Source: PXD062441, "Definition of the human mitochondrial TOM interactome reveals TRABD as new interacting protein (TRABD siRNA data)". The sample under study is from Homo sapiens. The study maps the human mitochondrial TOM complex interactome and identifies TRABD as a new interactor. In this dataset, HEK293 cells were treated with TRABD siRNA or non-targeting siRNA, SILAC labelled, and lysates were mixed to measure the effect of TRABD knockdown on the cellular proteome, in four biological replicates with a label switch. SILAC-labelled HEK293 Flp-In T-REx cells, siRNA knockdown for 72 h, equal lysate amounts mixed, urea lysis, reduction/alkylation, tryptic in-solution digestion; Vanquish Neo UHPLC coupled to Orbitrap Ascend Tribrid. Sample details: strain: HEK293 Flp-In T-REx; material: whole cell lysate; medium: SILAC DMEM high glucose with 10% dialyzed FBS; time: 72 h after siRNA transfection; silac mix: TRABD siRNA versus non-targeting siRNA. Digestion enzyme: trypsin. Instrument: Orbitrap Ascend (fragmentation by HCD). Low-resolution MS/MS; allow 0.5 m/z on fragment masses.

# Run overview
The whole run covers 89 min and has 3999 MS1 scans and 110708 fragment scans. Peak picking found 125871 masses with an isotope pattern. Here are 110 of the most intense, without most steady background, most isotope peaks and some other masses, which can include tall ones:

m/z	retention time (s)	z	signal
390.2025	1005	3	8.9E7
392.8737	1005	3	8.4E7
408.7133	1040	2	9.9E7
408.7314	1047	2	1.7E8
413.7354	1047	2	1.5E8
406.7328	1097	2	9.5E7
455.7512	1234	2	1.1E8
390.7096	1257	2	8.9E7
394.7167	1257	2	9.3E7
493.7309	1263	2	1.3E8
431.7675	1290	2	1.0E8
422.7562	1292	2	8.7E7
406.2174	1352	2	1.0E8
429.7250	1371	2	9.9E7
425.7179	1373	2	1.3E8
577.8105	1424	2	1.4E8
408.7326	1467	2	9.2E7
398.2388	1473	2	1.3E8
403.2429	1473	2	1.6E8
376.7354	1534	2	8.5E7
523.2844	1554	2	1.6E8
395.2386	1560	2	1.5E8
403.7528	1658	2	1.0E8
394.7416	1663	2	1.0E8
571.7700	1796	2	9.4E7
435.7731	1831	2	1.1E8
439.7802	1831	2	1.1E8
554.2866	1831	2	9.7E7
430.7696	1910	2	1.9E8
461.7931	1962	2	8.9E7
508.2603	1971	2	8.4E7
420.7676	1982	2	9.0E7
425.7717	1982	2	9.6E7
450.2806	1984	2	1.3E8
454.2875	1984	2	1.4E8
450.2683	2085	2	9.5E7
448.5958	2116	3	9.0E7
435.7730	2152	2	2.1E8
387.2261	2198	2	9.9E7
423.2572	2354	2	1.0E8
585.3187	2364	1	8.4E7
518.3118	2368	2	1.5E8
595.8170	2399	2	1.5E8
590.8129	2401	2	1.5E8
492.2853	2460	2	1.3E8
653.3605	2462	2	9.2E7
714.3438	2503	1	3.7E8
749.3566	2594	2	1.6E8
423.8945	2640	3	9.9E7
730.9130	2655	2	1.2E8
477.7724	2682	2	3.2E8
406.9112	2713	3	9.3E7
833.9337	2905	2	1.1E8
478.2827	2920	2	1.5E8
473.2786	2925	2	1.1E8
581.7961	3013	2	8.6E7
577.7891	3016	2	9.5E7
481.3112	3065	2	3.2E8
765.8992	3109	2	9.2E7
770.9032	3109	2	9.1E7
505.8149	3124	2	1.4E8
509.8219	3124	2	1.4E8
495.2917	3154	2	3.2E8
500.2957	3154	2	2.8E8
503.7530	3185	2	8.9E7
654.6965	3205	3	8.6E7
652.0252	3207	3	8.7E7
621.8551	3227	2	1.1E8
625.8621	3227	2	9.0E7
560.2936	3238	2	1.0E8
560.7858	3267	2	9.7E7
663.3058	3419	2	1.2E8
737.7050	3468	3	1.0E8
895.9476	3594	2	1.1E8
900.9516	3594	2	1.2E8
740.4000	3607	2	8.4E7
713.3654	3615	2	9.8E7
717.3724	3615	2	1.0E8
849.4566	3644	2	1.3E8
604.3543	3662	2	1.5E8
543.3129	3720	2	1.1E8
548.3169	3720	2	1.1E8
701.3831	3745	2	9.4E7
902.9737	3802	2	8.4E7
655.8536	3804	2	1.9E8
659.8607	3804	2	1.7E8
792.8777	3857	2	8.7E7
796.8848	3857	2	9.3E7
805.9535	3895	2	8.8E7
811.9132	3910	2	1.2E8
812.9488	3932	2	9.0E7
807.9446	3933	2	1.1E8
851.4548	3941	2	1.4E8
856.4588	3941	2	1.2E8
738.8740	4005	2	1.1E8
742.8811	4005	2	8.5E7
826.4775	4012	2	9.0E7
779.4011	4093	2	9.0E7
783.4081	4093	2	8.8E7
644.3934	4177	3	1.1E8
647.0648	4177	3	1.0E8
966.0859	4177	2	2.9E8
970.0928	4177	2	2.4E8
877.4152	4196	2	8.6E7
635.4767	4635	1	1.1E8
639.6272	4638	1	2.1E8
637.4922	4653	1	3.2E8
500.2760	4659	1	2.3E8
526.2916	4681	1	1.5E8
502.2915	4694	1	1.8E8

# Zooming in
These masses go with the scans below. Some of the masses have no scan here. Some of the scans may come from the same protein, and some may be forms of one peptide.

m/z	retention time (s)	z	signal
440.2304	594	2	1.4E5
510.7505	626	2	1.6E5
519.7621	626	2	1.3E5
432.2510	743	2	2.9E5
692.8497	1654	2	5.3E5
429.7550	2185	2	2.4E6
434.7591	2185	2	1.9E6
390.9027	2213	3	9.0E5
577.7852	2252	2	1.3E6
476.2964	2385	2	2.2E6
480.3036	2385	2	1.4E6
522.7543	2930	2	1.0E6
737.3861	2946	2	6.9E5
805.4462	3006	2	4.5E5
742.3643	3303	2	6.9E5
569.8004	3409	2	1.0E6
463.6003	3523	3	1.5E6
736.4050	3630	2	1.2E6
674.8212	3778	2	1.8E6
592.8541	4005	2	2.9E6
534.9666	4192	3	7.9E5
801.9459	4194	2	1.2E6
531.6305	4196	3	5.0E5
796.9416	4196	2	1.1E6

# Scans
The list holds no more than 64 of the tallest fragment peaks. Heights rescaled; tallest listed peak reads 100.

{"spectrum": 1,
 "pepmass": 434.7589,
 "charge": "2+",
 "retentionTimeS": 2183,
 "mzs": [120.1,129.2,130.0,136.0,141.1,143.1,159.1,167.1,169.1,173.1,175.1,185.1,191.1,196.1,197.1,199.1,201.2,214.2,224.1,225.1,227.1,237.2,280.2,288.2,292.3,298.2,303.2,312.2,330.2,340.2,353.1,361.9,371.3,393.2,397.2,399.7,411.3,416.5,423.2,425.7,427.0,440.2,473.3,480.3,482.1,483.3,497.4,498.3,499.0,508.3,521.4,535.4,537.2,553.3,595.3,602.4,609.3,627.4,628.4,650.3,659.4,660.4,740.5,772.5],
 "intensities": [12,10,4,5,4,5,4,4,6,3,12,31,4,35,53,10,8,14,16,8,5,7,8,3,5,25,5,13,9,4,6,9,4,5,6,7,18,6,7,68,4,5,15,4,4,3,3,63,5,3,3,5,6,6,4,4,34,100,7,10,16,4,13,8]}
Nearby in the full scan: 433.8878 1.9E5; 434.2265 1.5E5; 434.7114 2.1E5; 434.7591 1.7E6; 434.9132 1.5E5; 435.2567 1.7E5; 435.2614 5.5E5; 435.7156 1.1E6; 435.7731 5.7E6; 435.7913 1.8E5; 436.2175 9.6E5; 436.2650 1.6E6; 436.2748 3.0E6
Rank 1: QLESLIR(+10.01) (prob. 0.99)
Protein: DNA replication licensing factor MCM4 (MCM4, P33991) (or a close relative)
Interpreted peaks: 167.1 -> y1-H2O; 185.1 -> y1; 214.2 -> a2; 224.1 -> b2-H2O; 280.2 -> y2-H2O; 298.2 -> y2; 353.1 -> b3-H2O; 361.9 -> y6-H2O(2+); 411.3 -> y3; 425.7 -> precursor-H2O(2+); 440.2 -> b4-H2O; 480.3 -> y4-H2O; 498.3 -> y4; 553.3 -> b5-H2O; 627.4 -> y5; 628.4 -> y5 iso1; 740.5 -> y6

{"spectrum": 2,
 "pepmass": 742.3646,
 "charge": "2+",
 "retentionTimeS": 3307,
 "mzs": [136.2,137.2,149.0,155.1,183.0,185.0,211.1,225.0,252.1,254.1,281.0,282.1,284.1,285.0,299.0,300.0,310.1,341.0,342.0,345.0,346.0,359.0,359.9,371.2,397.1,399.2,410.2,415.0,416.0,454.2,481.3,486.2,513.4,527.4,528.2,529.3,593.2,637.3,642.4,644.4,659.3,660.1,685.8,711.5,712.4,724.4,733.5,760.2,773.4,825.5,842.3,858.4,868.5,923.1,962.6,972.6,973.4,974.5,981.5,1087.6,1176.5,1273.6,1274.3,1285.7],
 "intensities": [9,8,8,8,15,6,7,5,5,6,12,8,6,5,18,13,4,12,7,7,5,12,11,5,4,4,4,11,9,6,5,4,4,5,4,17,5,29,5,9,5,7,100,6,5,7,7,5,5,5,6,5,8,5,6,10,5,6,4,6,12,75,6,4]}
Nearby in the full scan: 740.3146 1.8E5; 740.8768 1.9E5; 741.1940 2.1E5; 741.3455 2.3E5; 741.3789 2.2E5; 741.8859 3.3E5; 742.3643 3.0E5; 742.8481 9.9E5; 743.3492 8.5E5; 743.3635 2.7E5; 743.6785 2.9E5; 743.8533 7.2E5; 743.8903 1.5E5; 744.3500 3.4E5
Rank 1: LPPGFNDVDALC(+57.02)R(+10.01) (prob. 0.99)
Protein: Ribonucleoprotein PTB-binding 1 (RAVER1, Q8IY67)
Interpreted peaks: 183.0 -> a2; 185.0 -> y1; 211.1 -> b2; 529.3 -> y4; 637.3 -> y11(2+); 644.4 -> y5; 685.8 -> y12(2+); 724.4 -> b7-NH3; 733.5 -> precursor-H2O(2+); 858.4 -> y7; 972.6 -> y8; 1176.5 -> y10; 1273.6 -> y11

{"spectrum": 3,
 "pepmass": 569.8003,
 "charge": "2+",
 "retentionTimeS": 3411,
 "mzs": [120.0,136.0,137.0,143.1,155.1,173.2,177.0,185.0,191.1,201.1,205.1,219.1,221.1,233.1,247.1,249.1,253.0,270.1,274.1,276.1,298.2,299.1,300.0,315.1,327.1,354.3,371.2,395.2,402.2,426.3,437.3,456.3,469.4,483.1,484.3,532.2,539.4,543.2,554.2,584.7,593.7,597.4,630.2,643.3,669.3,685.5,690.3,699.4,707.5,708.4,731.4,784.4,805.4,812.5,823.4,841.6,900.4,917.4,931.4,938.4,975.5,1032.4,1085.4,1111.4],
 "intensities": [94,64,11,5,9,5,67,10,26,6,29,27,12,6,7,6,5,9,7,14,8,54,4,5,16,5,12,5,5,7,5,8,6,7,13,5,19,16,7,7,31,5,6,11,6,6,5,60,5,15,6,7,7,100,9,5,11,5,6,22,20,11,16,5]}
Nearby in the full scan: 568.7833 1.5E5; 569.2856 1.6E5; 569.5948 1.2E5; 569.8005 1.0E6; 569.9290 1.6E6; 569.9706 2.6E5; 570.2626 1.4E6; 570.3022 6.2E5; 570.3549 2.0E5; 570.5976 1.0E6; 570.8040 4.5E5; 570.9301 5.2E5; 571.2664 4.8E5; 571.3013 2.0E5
Rank 1: YYLC(+57.02)LQLR(+10.01) (prob. 0.99)
Protein: Band 4.1-like protein 3 (EPB41L3, Q9Y2J2) (or a close relative)
Interpreted peaks: 185.0 -> y1; 270.1 -> y4(2+); 298.2 -> y2; 299.1 -> a2; 327.1 -> b2; 426.3 -> y3; 539.4 -> y4; 685.5 -> a5; 699.4 -> y5; 812.5 -> y6; 823.4 -> b6-H2O; 841.6 -> b6; 975.5 -> y7

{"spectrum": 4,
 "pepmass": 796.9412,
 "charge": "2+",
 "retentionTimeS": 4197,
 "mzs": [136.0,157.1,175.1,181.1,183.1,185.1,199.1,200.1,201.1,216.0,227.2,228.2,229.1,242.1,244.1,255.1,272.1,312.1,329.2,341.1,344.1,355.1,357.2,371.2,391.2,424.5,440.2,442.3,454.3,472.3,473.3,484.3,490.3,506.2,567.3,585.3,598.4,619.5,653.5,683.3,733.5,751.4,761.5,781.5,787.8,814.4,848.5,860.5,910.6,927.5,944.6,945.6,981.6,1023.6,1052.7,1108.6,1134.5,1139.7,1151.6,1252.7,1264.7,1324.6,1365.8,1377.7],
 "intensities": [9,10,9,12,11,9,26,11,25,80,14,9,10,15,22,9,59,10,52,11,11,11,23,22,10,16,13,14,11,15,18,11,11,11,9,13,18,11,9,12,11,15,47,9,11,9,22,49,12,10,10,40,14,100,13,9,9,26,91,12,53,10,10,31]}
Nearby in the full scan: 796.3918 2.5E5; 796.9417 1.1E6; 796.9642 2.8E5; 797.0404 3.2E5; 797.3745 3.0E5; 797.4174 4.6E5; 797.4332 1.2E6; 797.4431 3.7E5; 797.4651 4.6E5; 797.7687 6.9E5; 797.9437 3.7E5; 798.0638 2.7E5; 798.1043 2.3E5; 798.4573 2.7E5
Rank 1: SQLLQYVYNLVPR (prob. 0.99)
Protein: DNA replication licensing factor MCM4 (MCM4, P33991)
Interpreted peaks: 136.0 -> imm Y; 157.1 -> y1-H2O; 175.1 -> y1; 199.1 -> b2-NH3; 216.0 -> b2; 272.1 -> y2; 312.1 -> b3-NH3; 329.2 -> b3; 371.2 -> y3; 442.3 -> b4; 484.3 -> y4; 598.4 -> y5; 733.5 -> b6; 761.5 -> y6; 814.4 -> b7-H2O; 860.5 -> y7; 1023.6 -> y8; 1151.6 -> y9; 1264.7 -> y10; 1377.7 -> y11

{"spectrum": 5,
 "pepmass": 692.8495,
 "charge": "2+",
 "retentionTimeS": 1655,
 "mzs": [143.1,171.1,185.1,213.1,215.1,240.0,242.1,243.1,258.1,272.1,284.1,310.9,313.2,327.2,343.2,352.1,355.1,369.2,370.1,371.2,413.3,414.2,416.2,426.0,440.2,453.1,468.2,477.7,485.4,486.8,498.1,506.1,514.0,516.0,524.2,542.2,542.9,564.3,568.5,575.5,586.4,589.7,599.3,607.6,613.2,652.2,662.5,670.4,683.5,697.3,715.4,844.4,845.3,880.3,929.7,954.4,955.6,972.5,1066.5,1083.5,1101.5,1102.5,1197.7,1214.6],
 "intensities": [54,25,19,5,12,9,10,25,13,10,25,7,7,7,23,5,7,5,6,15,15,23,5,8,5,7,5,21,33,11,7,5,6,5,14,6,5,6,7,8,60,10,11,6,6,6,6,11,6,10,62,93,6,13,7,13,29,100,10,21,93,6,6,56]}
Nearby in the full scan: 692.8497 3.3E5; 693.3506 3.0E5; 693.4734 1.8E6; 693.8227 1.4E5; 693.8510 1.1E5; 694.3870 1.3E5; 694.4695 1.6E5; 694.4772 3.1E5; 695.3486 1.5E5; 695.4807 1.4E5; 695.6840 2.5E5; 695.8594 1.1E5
Rank 1: AVLEQEETAAASR(+10.01) (prob. 0.99)
Protein: Band 4.1-like protein 3 (EPB41L3, Q9Y2J2)
Interpreted peaks: 143.1 -> a2; 171.1 -> b2; 185.1 -> y1; 272.1 -> y2; 284.1 -> b3; 343.2 -> y3; 413.3 -> b4; 414.2 -> y4; 468.2 -> y5-NH3; 477.7 -> y9-H2O(2+); 485.4 -> y5; 486.8 -> y9(2+); 524.2 -> b5-NH3; 586.4 -> y6; 652.2 -> b6-H2O; 670.4 -> b6; 697.3 -> y7-H2O; 715.4 -> y7; 844.4 -> y8; 845.3 -> y8 iso1; 954.4 -> b9-NH3 or y9-H2O; 972.5 -> y9; 1083.5 -> y10-H2O; 1101.5 -> y10; 1102.5 -> y10 iso1; 1197.7 -> y11-NH3; 1214.6 -> y11

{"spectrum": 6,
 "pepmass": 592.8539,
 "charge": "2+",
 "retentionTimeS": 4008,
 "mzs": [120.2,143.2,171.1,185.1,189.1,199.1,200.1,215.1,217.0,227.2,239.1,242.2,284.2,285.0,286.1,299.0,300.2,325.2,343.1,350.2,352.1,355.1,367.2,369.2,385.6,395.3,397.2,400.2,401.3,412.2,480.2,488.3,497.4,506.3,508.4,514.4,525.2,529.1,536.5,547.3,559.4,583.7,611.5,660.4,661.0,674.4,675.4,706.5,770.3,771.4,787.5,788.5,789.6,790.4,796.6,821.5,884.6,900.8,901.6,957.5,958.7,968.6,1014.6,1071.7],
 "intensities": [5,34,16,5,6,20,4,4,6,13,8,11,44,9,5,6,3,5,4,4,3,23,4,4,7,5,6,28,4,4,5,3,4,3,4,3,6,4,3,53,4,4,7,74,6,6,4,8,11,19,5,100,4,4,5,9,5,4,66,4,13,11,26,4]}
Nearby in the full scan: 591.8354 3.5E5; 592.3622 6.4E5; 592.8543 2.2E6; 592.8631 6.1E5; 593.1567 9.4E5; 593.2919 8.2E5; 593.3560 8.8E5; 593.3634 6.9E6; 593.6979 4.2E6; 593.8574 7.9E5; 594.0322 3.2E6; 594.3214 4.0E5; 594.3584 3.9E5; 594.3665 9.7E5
Rank 1: GILLQLFGGTR(+10.01) (prob. 0.99)
Protein: DNA replication licensing factor MCM4 (MCM4, P33991)
Interpreted peaks: 120.2 -> imm F; 143.2 -> a2; 171.1 -> b2; 185.1 -> y1; 284.2 -> b3; 325.2 -> y3-H2O; 343.1 -> y3; 369.2 -> a4; 397.2 -> b4; 400.2 -> y4; 401.3 -> y4 iso1; 547.3 -> y5; 660.4 -> y6; 771.4 -> y7-NH3; 788.5 -> y7; 789.6 -> y7 iso1; 901.6 -> y8; 1014.6 -> y9

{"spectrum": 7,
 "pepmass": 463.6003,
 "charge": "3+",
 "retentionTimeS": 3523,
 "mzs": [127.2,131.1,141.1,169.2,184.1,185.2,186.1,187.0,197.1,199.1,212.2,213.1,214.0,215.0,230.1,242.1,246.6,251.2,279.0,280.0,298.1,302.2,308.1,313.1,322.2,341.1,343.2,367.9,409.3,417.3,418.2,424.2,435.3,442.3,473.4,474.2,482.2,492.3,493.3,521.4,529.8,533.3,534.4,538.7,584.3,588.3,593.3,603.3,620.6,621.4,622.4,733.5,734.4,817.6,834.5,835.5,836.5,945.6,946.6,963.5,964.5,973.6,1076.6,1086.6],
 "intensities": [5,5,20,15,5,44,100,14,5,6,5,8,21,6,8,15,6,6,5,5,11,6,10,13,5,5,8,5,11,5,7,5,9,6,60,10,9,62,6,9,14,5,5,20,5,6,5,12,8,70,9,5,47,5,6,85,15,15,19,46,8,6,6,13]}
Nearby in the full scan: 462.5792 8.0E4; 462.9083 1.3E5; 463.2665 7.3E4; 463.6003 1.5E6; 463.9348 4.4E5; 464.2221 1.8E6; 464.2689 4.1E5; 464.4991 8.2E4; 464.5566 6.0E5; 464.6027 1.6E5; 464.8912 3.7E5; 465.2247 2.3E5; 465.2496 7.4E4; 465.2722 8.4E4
Rank 1: NVVLQTLEGHLR(+10.01) (prob. 0.99)
Protein: Flotillin-2 (FLOT2, Q14254)
Interpreted peaks: 185.2 -> y1; 186.1 -> a2; 197.1 -> b2-NH3; 214.0 -> b2; 246.6 -> y4(2+); 298.1 -> y2; 313.1 -> b3; 367.9 -> y6(2+); 409.3 -> b4-NH3 or y7-H2O(2+); 417.3 -> y3-H2O; 435.3 -> y3; 473.4 -> y8-H2O(2+); 482.2 -> y8(2+); 492.3 -> y4; 493.3 -> y4 iso1; 529.8 -> y9-H2O(2+); 538.7 -> y9(2+); 588.3 -> y10(2+); 603.3 -> y5-H2O or b11(2+); 621.4 -> y5; 622.4 -> y5 iso1; 734.4 -> y6; 835.5 -> y7; 836.5 -> y7 iso1; 963.5 -> y8; 964.5 -> y8 iso1; 1076.6 -> y9

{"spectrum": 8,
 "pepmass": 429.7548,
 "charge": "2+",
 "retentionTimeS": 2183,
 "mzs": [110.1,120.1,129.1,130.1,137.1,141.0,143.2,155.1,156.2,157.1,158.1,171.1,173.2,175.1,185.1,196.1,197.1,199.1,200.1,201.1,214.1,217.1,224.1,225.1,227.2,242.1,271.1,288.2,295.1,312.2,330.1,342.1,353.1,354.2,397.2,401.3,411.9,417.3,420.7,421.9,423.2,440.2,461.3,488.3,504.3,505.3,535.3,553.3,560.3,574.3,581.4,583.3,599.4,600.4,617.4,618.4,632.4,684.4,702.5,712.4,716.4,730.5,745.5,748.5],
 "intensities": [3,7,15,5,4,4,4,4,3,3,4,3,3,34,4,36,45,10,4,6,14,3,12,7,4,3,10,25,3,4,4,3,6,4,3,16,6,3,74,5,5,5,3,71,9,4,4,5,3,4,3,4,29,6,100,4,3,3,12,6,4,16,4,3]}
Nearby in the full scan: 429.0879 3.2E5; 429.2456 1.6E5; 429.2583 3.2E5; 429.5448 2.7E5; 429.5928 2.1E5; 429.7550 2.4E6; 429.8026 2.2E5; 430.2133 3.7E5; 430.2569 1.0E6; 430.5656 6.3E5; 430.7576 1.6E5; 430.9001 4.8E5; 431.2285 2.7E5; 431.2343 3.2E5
Relative to scan 1, the neutral mass is about 10.01 Da lighter. Moved by the same mass: that scan's y1 to 175.1, y2 to 288.2, y3 to 401.3, y4 to 488.3, y5 to 617.4.
Rank 1: QLESLIR (prob. 0.99)
Protein: DNA replication licensing factor MCM4 (MCM4, P33991) (or a close relative)
Interpreted peaks: 157.1 -> y1-H2O; 158.1 -> y1-NH3; 175.1 -> y1; 214.1 -> a2; 224.1 -> b2-H2O; 242.1 -> b2; 271.1 -> y2-NH3; 288.2 -> y2; 353.1 -> b3-H2O; 401.3 -> y3; 420.7 -> precursor-H2O(2+); 440.2 -> b4-H2O; 488.3 -> y4; 553.3 -> b5-H2O; 599.4 -> y5-H2O; 617.4 -> y5; 618.4 -> y5 iso1; 684.4 -> b6; 712.4 -> y6-H2O; 730.5 -> y6

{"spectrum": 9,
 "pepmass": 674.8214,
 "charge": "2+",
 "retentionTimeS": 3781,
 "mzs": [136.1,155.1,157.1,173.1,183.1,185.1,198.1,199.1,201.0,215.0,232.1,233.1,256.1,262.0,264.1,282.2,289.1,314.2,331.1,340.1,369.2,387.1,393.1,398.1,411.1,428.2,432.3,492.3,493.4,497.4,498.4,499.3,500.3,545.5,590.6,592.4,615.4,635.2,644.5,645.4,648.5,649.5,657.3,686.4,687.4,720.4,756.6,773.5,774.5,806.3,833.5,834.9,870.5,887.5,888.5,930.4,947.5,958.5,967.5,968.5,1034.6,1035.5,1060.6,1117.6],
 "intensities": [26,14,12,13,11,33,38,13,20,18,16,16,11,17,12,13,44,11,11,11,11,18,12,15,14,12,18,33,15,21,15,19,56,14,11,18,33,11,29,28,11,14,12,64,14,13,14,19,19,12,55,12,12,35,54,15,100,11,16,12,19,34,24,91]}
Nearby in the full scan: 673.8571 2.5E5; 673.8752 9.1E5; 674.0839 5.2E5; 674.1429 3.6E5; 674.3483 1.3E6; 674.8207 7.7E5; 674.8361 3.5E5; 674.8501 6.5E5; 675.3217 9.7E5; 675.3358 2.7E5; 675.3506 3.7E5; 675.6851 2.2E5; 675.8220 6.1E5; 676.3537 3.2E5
Rank 1: AC(+57.02)GLNFADLMAR(+10.01) (prob. 0.99)
Protein: Synaptic vesicle membrane protein VAT-1 homolog (VAT1, Q99536)
Interpreted peaks: 185.1 -> y1; 232.1 -> b2; 256.1 -> y2; 289.1 -> b3; 369.2 -> y3-H2O; 387.1 -> y3; 499.3 -> b5-NH3; 500.3 -> y4; 615.4 -> y5; 686.4 -> y6; 687.4 -> y6 iso1; 833.5 -> y7; 930.4 -> y8-NH3; 947.5 -> y8; 1060.6 -> y9; 1117.6 -> y10

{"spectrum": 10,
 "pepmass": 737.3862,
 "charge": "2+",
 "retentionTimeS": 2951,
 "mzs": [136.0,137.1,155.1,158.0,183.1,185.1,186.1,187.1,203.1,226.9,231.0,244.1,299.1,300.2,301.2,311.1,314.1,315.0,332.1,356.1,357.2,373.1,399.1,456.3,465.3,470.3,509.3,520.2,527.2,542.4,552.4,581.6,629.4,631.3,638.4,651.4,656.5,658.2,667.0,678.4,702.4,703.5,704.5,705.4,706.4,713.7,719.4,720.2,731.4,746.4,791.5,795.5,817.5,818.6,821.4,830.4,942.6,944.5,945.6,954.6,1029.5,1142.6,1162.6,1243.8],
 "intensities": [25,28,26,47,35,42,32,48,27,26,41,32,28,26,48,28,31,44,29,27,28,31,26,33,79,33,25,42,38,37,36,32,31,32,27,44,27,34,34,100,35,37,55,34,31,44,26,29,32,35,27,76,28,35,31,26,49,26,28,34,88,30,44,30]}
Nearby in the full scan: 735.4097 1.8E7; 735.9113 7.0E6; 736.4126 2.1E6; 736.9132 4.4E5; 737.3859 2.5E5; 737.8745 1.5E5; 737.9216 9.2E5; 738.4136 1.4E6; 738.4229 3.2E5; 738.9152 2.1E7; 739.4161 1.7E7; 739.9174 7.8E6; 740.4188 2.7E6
Rank 1: TETISFGSVSPGGVK(+8.01) (prob. 0.99)
Protein: Band 4.1-like protein 3 (EPB41L3, Q9Y2J2)
Interpreted peaks: 137.1 -> y1-H2O; 155.1 -> y1; 203.1 -> a2; 231.0 -> b2; 311.1 -> y3; 332.1 -> b3; 465.3 -> y5; 552.4 -> y6; 651.4 -> y7; 795.5 -> y9; 942.6 -> y10; 1029.5 -> y11; 1142.6 -> y12; 1243.8 -> y13

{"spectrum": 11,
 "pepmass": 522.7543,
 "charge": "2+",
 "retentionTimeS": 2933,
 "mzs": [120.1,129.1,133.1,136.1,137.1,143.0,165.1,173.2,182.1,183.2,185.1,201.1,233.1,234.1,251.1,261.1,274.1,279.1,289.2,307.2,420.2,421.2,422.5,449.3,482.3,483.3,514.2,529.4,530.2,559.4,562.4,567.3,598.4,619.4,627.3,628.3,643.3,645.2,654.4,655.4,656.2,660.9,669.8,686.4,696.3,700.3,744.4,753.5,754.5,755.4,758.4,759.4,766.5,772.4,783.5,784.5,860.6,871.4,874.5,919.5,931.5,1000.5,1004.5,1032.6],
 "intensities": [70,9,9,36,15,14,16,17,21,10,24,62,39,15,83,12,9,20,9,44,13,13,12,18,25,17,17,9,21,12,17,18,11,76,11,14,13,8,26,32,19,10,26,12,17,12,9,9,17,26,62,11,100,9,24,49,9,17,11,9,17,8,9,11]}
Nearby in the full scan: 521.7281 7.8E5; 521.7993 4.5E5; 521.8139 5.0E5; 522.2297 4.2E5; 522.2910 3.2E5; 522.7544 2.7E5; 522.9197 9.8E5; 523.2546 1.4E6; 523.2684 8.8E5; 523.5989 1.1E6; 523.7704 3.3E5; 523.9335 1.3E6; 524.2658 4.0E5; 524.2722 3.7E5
Rank 1: DYFGLTYR(+10.01) (prob. 0.99)
Protein: Band 4.1-like protein 3 (EPB41L3, Q9Y2J2)
Interpreted peaks: 120.1 -> imm F; 136.1 -> imm Y; 185.1 -> y1; 251.1 -> a2; 261.1 -> b2-H2O; 279.1 -> b2; 449.3 -> y3; 562.4 -> y4; 619.4 -> y5; 766.5 -> y6

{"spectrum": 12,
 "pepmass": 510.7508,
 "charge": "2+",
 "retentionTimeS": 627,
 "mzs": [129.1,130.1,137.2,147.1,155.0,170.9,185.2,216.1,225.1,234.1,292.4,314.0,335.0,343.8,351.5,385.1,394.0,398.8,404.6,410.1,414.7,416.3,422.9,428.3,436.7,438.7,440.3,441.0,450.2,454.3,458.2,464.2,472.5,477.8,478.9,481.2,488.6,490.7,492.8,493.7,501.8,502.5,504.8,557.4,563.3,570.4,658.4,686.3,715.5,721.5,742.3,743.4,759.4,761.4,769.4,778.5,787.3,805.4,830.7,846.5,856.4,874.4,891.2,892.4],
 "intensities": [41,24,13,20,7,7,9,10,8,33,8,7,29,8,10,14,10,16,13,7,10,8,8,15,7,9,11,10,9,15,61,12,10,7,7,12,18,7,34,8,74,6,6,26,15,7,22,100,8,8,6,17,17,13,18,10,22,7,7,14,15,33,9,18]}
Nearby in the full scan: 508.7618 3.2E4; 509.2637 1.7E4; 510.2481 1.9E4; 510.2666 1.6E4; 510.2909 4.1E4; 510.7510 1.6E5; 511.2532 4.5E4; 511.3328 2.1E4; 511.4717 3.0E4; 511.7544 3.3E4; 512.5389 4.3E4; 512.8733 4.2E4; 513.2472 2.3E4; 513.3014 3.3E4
Rank 1: RGEDVETSK (prob. 0.99)
Protein: Endothelial differentiation-related factor 1 (EDF1, O60869)
Interpreted peaks: 129.1 -> a1; 147.1 -> y1; 234.1 -> y2; 335.0 -> y3; 343.8 -> b6(2+); 440.3 -> b4-H2O; 458.2 -> b4; 464.2 -> y4; 501.8 -> precursor-H2O(2+); 557.4 -> b5; 563.3 -> y5; 686.3 -> b6; 769.4 -> b7-H2O; 787.3 -> b7; 856.4 -> b8-H2O; 874.4 -> b8

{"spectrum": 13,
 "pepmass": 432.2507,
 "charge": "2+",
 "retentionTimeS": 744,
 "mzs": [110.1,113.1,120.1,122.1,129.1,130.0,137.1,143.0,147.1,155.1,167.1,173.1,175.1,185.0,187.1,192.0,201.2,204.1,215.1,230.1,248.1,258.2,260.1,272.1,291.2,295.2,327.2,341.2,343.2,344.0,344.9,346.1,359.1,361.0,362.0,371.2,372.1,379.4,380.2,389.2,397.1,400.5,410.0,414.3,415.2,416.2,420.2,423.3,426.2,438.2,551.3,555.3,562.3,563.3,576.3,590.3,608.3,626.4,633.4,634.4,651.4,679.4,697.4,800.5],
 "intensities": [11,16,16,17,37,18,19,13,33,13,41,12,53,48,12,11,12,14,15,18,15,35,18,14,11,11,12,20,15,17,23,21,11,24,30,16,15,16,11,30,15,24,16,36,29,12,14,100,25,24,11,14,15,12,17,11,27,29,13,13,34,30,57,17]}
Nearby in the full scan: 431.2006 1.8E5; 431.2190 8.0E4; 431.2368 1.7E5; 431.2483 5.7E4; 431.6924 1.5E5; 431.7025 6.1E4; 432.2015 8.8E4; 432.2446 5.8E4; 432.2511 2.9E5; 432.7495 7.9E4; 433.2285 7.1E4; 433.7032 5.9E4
Rank 1: R(+10.01)AAELGAR(+10.01) (prob. 0.99)
Protein: Glutathione reductase, mitochondrial (GSR, P00390)
Interpreted peaks: 167.1 -> y1-H2O; 185.0 -> y1; 291.2 -> b3-H2O; 295.2 -> y3-H2O; 423.3 -> precursor-H2O(2+); 426.2 -> y4; 438.2 -> b4; 551.3 -> b5; 555.3 -> y5; 590.3 -> b6-H2O; 608.3 -> b6; 626.4 -> y6; 679.4 -> b7; 697.4 -> y7

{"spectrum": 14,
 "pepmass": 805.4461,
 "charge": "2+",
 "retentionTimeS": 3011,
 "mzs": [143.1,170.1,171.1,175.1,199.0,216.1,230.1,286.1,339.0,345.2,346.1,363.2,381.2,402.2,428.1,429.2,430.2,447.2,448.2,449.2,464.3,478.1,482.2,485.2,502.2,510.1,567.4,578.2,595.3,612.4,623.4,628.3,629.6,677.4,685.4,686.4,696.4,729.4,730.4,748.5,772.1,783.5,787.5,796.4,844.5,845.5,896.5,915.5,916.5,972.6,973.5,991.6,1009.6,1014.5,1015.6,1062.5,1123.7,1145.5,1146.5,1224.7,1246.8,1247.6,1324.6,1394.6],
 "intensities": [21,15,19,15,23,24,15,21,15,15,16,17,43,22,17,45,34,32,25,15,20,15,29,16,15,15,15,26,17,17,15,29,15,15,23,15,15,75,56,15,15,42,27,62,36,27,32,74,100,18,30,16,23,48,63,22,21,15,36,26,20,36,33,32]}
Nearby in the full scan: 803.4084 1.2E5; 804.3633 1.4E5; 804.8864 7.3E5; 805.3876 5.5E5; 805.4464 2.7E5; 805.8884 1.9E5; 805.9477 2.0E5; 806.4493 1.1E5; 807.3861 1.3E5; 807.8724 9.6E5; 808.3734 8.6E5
Rank 1: GISQTNLITTVTPEK(+8.01) (prob. 0.99)
Protein: Band 4.1-like protein 3 (EPB41L3, Q9Y2J2)
Interpreted peaks: 143.1 -> a2; 171.1 -> b2; 230.1 -> a3; 363.2 -> y3-H2O; 381.2 -> y3; 464.3 -> y4-H2O; 482.2 -> y4; 696.4 -> b7-H2O; 783.5 -> y7; 796.4 -> precursor-H2O(2+); 896.5 -> y8; 991.6 -> y9-H2O; 1009.6 -> y9; 1123.7 -> y10; 1224.7 -> y11

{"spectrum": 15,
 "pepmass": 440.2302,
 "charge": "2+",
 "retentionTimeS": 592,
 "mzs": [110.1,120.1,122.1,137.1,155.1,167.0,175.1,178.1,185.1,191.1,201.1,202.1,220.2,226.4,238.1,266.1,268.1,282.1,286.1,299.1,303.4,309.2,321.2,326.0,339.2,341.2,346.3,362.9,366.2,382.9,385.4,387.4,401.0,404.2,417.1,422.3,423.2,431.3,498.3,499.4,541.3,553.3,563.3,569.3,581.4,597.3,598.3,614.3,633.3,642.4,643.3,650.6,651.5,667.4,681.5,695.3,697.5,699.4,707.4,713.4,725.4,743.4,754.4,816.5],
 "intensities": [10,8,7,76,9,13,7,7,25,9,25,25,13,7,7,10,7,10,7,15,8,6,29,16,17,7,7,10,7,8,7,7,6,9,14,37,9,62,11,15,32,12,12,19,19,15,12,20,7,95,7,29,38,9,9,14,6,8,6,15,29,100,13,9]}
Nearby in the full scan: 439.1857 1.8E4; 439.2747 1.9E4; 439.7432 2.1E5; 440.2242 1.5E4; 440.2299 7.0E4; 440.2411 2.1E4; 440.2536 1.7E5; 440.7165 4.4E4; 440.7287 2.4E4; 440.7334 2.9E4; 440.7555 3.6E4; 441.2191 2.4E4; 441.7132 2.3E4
Rank 1: R(+10.01)VDAENR(+10.01) (prob. 0.99)
Protein: Prelamin-A/C (LMNA, P02545)
Interpreted peaks: 185.1 -> y1; 238.1 -> a2; 266.1 -> b2; 299.1 -> y2; 431.3 -> precursor-H2O(2+); 499.4 -> y4; 563.3 -> b5-H2O; 581.4 -> b5; 597.3 -> y5-NH3; 614.3 -> y5; 695.3 -> b6; 713.4 -> y6

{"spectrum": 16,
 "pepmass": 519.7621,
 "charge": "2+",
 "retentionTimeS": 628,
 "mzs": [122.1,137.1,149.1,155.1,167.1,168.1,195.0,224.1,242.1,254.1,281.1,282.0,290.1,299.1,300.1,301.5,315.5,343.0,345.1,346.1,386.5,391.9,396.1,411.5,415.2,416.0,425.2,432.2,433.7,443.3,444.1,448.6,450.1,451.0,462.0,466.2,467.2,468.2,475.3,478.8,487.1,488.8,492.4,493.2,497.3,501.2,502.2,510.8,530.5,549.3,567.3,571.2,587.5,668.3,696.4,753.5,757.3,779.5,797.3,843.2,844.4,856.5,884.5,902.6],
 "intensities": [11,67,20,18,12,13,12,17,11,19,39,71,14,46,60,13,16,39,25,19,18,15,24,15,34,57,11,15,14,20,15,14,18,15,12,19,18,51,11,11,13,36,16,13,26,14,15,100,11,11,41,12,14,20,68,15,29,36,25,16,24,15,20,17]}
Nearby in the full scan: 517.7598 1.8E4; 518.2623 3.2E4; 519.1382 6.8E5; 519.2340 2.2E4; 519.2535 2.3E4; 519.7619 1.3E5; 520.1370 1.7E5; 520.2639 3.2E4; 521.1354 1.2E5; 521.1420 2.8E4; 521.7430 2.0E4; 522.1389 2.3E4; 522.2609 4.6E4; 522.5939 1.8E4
Rank 1: R(+10.01)GEDVETSK(+8.01) (prob. 0.99)
Protein: Endothelial differentiation-related factor 1 (EDF1, O60869)
Interpreted peaks: 137.1 -> y1-H2O; 155.1 -> y1; 224.1 -> b2; 242.1 -> y2; 343.0 -> y3; 468.2 -> b4; 510.8 -> precursor-H2O(2+); 549.3 -> b5-H2O; 567.3 -> b5; 571.2 -> y5; 668.3 -> y6-H2O or a6; 696.4 -> b6; 779.5 -> b7-H2O; 797.3 -> b7; 884.5 -> b8

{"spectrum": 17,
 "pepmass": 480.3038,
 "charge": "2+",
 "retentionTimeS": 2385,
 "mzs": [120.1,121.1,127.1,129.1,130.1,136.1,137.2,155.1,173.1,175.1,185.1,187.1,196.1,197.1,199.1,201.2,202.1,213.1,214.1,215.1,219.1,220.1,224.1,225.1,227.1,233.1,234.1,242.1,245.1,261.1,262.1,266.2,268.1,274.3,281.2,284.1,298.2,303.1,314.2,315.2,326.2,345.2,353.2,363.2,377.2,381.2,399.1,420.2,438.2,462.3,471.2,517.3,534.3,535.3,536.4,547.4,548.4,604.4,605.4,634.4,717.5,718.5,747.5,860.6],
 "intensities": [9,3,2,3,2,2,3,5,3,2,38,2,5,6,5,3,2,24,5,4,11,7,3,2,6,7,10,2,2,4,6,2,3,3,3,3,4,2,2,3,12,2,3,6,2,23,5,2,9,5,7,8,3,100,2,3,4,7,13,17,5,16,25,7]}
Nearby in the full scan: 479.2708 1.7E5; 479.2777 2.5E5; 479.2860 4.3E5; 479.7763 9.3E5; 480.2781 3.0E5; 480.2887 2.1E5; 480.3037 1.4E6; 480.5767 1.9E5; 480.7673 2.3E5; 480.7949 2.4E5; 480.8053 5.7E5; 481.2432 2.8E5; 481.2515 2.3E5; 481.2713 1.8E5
Rank 1: VLLVPGPEK(+8.01) (prob. 0.99)
Protein: Synaptic vesicle membrane protein VAT-1 homolog (VAT1, Q99536)
Interpreted peaks: 137.2 -> y1-H2O; 155.1 -> y1; 185.1 -> a2; 213.1 -> b2; 266.2 -> y2-H2O; 268.1 -> y5(2+); 284.1 -> y2; 298.2 -> a3; 326.2 -> b3; 363.2 -> y3-H2O; 381.2 -> y3; 420.2 -> y4-H2O; 438.2 -> y4; 517.3 -> y5-H2O; 535.3 -> y5; 536.4 -> y5 iso1; 634.4 -> y6; 747.5 -> y7; 860.6 -> y8

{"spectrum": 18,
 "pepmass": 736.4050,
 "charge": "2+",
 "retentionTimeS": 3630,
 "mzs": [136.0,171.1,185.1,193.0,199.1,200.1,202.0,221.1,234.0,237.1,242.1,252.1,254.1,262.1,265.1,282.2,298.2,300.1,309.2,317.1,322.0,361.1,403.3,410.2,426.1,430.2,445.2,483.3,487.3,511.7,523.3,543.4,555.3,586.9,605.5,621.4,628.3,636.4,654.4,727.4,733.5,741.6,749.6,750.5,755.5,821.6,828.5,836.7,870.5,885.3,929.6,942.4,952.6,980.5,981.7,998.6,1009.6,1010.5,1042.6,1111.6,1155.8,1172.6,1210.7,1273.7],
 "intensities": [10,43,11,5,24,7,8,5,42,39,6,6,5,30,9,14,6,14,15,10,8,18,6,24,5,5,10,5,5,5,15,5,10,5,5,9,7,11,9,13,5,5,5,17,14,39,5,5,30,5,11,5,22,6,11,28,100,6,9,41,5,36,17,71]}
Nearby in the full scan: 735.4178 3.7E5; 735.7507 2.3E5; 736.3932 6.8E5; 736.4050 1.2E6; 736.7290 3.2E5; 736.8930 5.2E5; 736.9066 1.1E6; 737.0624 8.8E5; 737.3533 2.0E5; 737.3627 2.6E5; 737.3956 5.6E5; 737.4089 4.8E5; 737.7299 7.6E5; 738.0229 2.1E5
Rank 1: VVTYGMANLLTGPK(+8.01) (prob. 0.99)
Protein: Synaptic vesicle membrane protein VAT-1 homolog (VAT1, Q99536)
Interpreted peaks: 136.0 -> imm Y; 171.1 -> a2; 199.1 -> b2; 234.0 -> y2-H2O; 252.1 -> y2; 282.2 -> b3-H2O; 300.1 -> b3; 309.2 -> y3; 410.2 -> y4; 445.2 -> b4-H2O; 523.3 -> y5; 586.9 -> y11(2+); 628.3 -> y12-H2O(2+); 636.4 -> y6; 727.4 -> precursor-H2O(2+); 733.5 -> y7-NH3; 750.5 -> y7; 821.6 -> y8; 952.6 -> y9; 1009.6 -> y10; 1010.5 -> y10 iso1; 1172.6 -> y11; 1273.7 -> y12

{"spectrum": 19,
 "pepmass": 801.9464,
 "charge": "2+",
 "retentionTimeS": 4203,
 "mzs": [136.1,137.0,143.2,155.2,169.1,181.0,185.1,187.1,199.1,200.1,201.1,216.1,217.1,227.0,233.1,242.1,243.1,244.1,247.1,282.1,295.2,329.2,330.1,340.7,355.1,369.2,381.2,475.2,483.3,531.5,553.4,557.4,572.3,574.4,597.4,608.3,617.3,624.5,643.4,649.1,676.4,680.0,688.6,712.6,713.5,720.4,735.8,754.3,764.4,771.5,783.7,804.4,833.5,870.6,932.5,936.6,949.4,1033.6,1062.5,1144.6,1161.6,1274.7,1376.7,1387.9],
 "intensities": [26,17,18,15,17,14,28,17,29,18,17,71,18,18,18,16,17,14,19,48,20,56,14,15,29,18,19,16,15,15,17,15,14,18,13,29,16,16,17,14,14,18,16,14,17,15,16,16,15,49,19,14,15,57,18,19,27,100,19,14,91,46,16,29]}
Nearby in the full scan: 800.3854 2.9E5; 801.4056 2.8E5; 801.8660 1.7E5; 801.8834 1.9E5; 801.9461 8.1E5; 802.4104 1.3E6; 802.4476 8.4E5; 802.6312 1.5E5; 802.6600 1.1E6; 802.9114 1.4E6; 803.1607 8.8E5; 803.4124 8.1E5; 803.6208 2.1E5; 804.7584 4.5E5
Compared with scan 4, the neutral mass is about 10.01 Da heavier. The peaks in common include scan 4's b2 and b3. Shifted by that mass: that scan's y1 to 185.1, y2 to 282.1, y3 to 381.2, y5 to 608.3, y6 to 771.5.
Rank 1: SQLLQYVYNLVPR(+10.01) (prob. 0.99)
Protein: DNA replication licensing factor MCM4 (MCM4, P33991)
Interpreted peaks: 136.1 -> imm Y; 185.1 -> y1; 199.1 -> b2-NH3; 216.1 -> b2; 282.1 -> y2; 329.2 -> b3; 381.2 -> y3; 608.3 -> y5; 771.5 -> y6; 804.4 -> a7; 870.6 -> y7; 1033.6 -> y8; 1144.6 -> y9-NH3; 1161.6 -> y9; 1274.7 -> y10; 1387.9 -> y11

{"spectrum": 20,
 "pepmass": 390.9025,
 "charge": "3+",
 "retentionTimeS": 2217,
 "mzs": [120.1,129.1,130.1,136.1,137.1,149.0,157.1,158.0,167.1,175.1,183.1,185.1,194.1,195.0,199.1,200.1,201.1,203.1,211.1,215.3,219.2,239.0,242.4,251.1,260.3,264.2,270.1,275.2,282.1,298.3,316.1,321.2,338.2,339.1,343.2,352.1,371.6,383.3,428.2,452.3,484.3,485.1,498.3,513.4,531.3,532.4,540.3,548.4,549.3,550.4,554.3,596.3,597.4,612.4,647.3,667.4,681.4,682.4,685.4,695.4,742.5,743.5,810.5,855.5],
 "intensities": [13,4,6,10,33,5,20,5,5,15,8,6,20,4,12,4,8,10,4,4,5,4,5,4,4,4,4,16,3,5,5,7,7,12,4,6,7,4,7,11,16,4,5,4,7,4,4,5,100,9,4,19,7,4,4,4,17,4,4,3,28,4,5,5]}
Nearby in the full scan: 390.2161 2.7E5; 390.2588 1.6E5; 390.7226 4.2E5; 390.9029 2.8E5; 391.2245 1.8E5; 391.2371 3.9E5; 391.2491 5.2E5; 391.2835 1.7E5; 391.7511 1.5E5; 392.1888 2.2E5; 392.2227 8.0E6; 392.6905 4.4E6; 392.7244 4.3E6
Rank 1: SDLLGK(+8.01)PLGPR(+10.01) (prob. 0.99)
Protein: Ribonucleoprotein PTB-binding 1 (RAVER1, Q8IY67)
Interpreted peaks: 167.1 -> y1-H2O; 175.1 -> a2; 203.1 -> b2; 264.2 -> y2-H2O; 275.2 -> y5(2+); 282.1 -> y2; 316.1 -> b3; 321.2 -> y3-H2O; 339.1 -> y3; 343.2 -> y6(2+); 428.2 -> y8(2+); 452.3 -> y4; 549.3 -> y5; 550.4 -> y5 iso1; 685.4 -> y6; 742.5 -> y7; 743.5 -> y7 iso1; 855.5 -> y8

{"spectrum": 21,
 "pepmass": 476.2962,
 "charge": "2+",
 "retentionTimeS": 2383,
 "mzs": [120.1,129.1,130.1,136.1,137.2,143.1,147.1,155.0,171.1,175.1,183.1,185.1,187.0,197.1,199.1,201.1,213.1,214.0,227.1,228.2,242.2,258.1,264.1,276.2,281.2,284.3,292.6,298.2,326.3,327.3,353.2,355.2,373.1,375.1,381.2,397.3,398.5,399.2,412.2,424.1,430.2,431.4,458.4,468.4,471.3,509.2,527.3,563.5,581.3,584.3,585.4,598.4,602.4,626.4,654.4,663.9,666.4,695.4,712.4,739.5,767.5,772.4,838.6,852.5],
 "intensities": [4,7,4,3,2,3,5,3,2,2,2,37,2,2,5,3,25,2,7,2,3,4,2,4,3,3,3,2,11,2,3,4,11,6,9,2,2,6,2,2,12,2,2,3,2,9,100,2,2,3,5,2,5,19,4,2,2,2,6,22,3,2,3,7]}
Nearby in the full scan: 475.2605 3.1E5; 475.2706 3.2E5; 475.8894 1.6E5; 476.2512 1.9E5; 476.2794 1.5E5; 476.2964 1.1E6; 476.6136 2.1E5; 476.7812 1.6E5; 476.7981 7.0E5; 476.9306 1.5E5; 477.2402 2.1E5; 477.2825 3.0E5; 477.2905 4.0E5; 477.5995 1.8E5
Compared with scan 17, the neutral mass is about 8.02 Da lighter. Recurring here: scan 17's b2 and b3. Moved by the same mass: scan 17's y1 to 147.1, y2 to 276.2, y3 to 373.1, y4 to 430.2, y5 to 527.3.
Rank 1: VLLVPGPEK (prob. 0.99)
Protein: Synaptic vesicle membrane protein VAT-1 homolog (VAT1, Q99536)
Interpreted peaks: 129.1 -> y1-H2O; 147.1 -> y1; 185.1 -> a2; 213.1 -> b2; 258.1 -> y2-H2O; 276.2 -> y2; 326.3 -> b3; 355.2 -> y3-H2O; 373.1 -> y3; 412.2 -> y4-H2O; 430.2 -> y4; 509.2 -> y5-H2O; 527.3 -> y5; 626.4 -> y6; 739.5 -> y7; 852.5 -> y8

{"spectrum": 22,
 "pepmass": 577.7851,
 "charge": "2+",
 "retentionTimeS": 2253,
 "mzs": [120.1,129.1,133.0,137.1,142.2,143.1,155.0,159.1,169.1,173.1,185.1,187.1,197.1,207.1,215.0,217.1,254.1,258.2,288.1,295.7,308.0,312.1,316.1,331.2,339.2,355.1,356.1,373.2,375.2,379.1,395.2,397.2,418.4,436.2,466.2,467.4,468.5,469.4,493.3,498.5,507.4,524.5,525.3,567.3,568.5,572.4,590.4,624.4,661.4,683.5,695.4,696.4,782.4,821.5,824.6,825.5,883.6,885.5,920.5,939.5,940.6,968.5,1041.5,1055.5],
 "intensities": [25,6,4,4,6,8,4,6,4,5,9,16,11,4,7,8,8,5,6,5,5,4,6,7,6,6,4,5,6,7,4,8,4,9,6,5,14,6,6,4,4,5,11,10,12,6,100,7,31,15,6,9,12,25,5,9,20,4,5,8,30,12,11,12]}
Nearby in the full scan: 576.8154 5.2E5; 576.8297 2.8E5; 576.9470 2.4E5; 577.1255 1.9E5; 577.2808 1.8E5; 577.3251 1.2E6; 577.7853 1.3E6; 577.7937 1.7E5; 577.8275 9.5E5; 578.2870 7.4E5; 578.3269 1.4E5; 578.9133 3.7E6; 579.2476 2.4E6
Rank 1: VSFC(+57.02)APGPPGR(+10.01) (prob. 0.99)
Protein: Ribonucleoprotein PTB-binding 1 (RAVER1, Q8IY67)
Interpreted peaks: 120.1 -> imm F; 159.1 -> a2; 169.1 -> b2-H2O; 185.1 -> y1; 187.1 -> b2; 295.7 -> y6(2+); 316.1 -> b3-H2O; 331.2 -> y7(2+); 339.2 -> y3; 436.2 -> y4; 466.2 -> a4; 493.3 -> y5; 590.4 -> y6; 661.4 -> y7; 821.5 -> y8; 968.5 -> y9; 1055.5 -> y10

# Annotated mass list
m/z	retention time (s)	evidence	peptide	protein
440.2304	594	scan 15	R(+10.01)VDAENR(+10.01)	LMNA
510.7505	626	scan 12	RGEDVETSK	EDF1
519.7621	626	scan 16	R(+10.01)GEDVETSK(+8.01)	EDF1
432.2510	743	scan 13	R(+10.01)AAELGAR(+10.01)	GSR
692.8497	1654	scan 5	AVLEQEETAAASR(+10.01)	EPB41L3
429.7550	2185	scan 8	QLESLIR	MCM4 (or a close relative)
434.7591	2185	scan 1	QLESLIR(+10.01)	MCM4 (or a close relative)
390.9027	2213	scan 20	SDLLGK(+8.01)PLGPR(+10.01)	RAVER1
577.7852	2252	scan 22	VSFC(+57.02)APGPPGR(+10.01)	RAVER1
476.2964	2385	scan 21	VLLVPGPEK	VAT1
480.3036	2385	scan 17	VLLVPGPEK(+8.01)	VAT1
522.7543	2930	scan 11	DYFGLTYR(+10.01)	EPB41L3
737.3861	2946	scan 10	TETISFGSVSPGGVK(+8.01)	EPB41L3
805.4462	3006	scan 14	GISQTNLITTVTPEK(+8.01)	EPB41L3
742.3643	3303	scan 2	LPPGFNDVDALC(+57.02)R(+10.01)	RAVER1
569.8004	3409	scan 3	YYLC(+57.02)LQLR(+10.01)	EPB41L3 (or a close relative)
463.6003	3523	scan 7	NVVLQTLEGHLR(+10.01)	FLOT2
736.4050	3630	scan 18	VVTYGMANLLTGPK(+8.01)	VAT1
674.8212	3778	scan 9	AC(+57.02)GLNFADLMAR(+10.01)	VAT1
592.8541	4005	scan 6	GILLQLFGGTR(+10.01)	MCM4
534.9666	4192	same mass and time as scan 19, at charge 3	SQLLQYVYNLVPR(+10.01)	MCM4
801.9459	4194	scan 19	SQLLQYVYNLVPR(+10.01)	MCM4
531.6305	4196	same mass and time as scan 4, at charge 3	SQLLQYVYNLVPR	MCM4
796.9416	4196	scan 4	SQLLQYVYNLVPR	MCM4

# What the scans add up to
- Scans 1, 4, 6, 8 and 19: 3 peptides of DNA replication licensing factor MCM4 (MCM4, P33991). These scans cover residues 479-489, 517-529 and 733-739 of its 863 residues. 1 of the peptides could also come from a close relative.
- Scans 2, 20 and 22: 3 peptides of Ribonucleoprotein PTB-binding 1 (RAVER1, Q8IY67). These scans cover residues 191-201, 228-240 and 294-304 of its 606 residues.
- Scans 3, 5, 10, 11 and 14: 5 peptides of Band 4.1-like protein 3 (EPB41L3, Q9Y2J2). These scans cover residues 149-156, 203-210, 458-472, 912-924 and 953-967 of its 1087 residues. 1 of the peptides could also come from a close relative.
- Scans 9, 17, 18 and 21: 3 peptides of Synaptic vesicle membrane protein VAT-1 homolog (VAT1, Q99536). These scans cover residues 85-96, 282-295 and 383-391 of its 393 residues.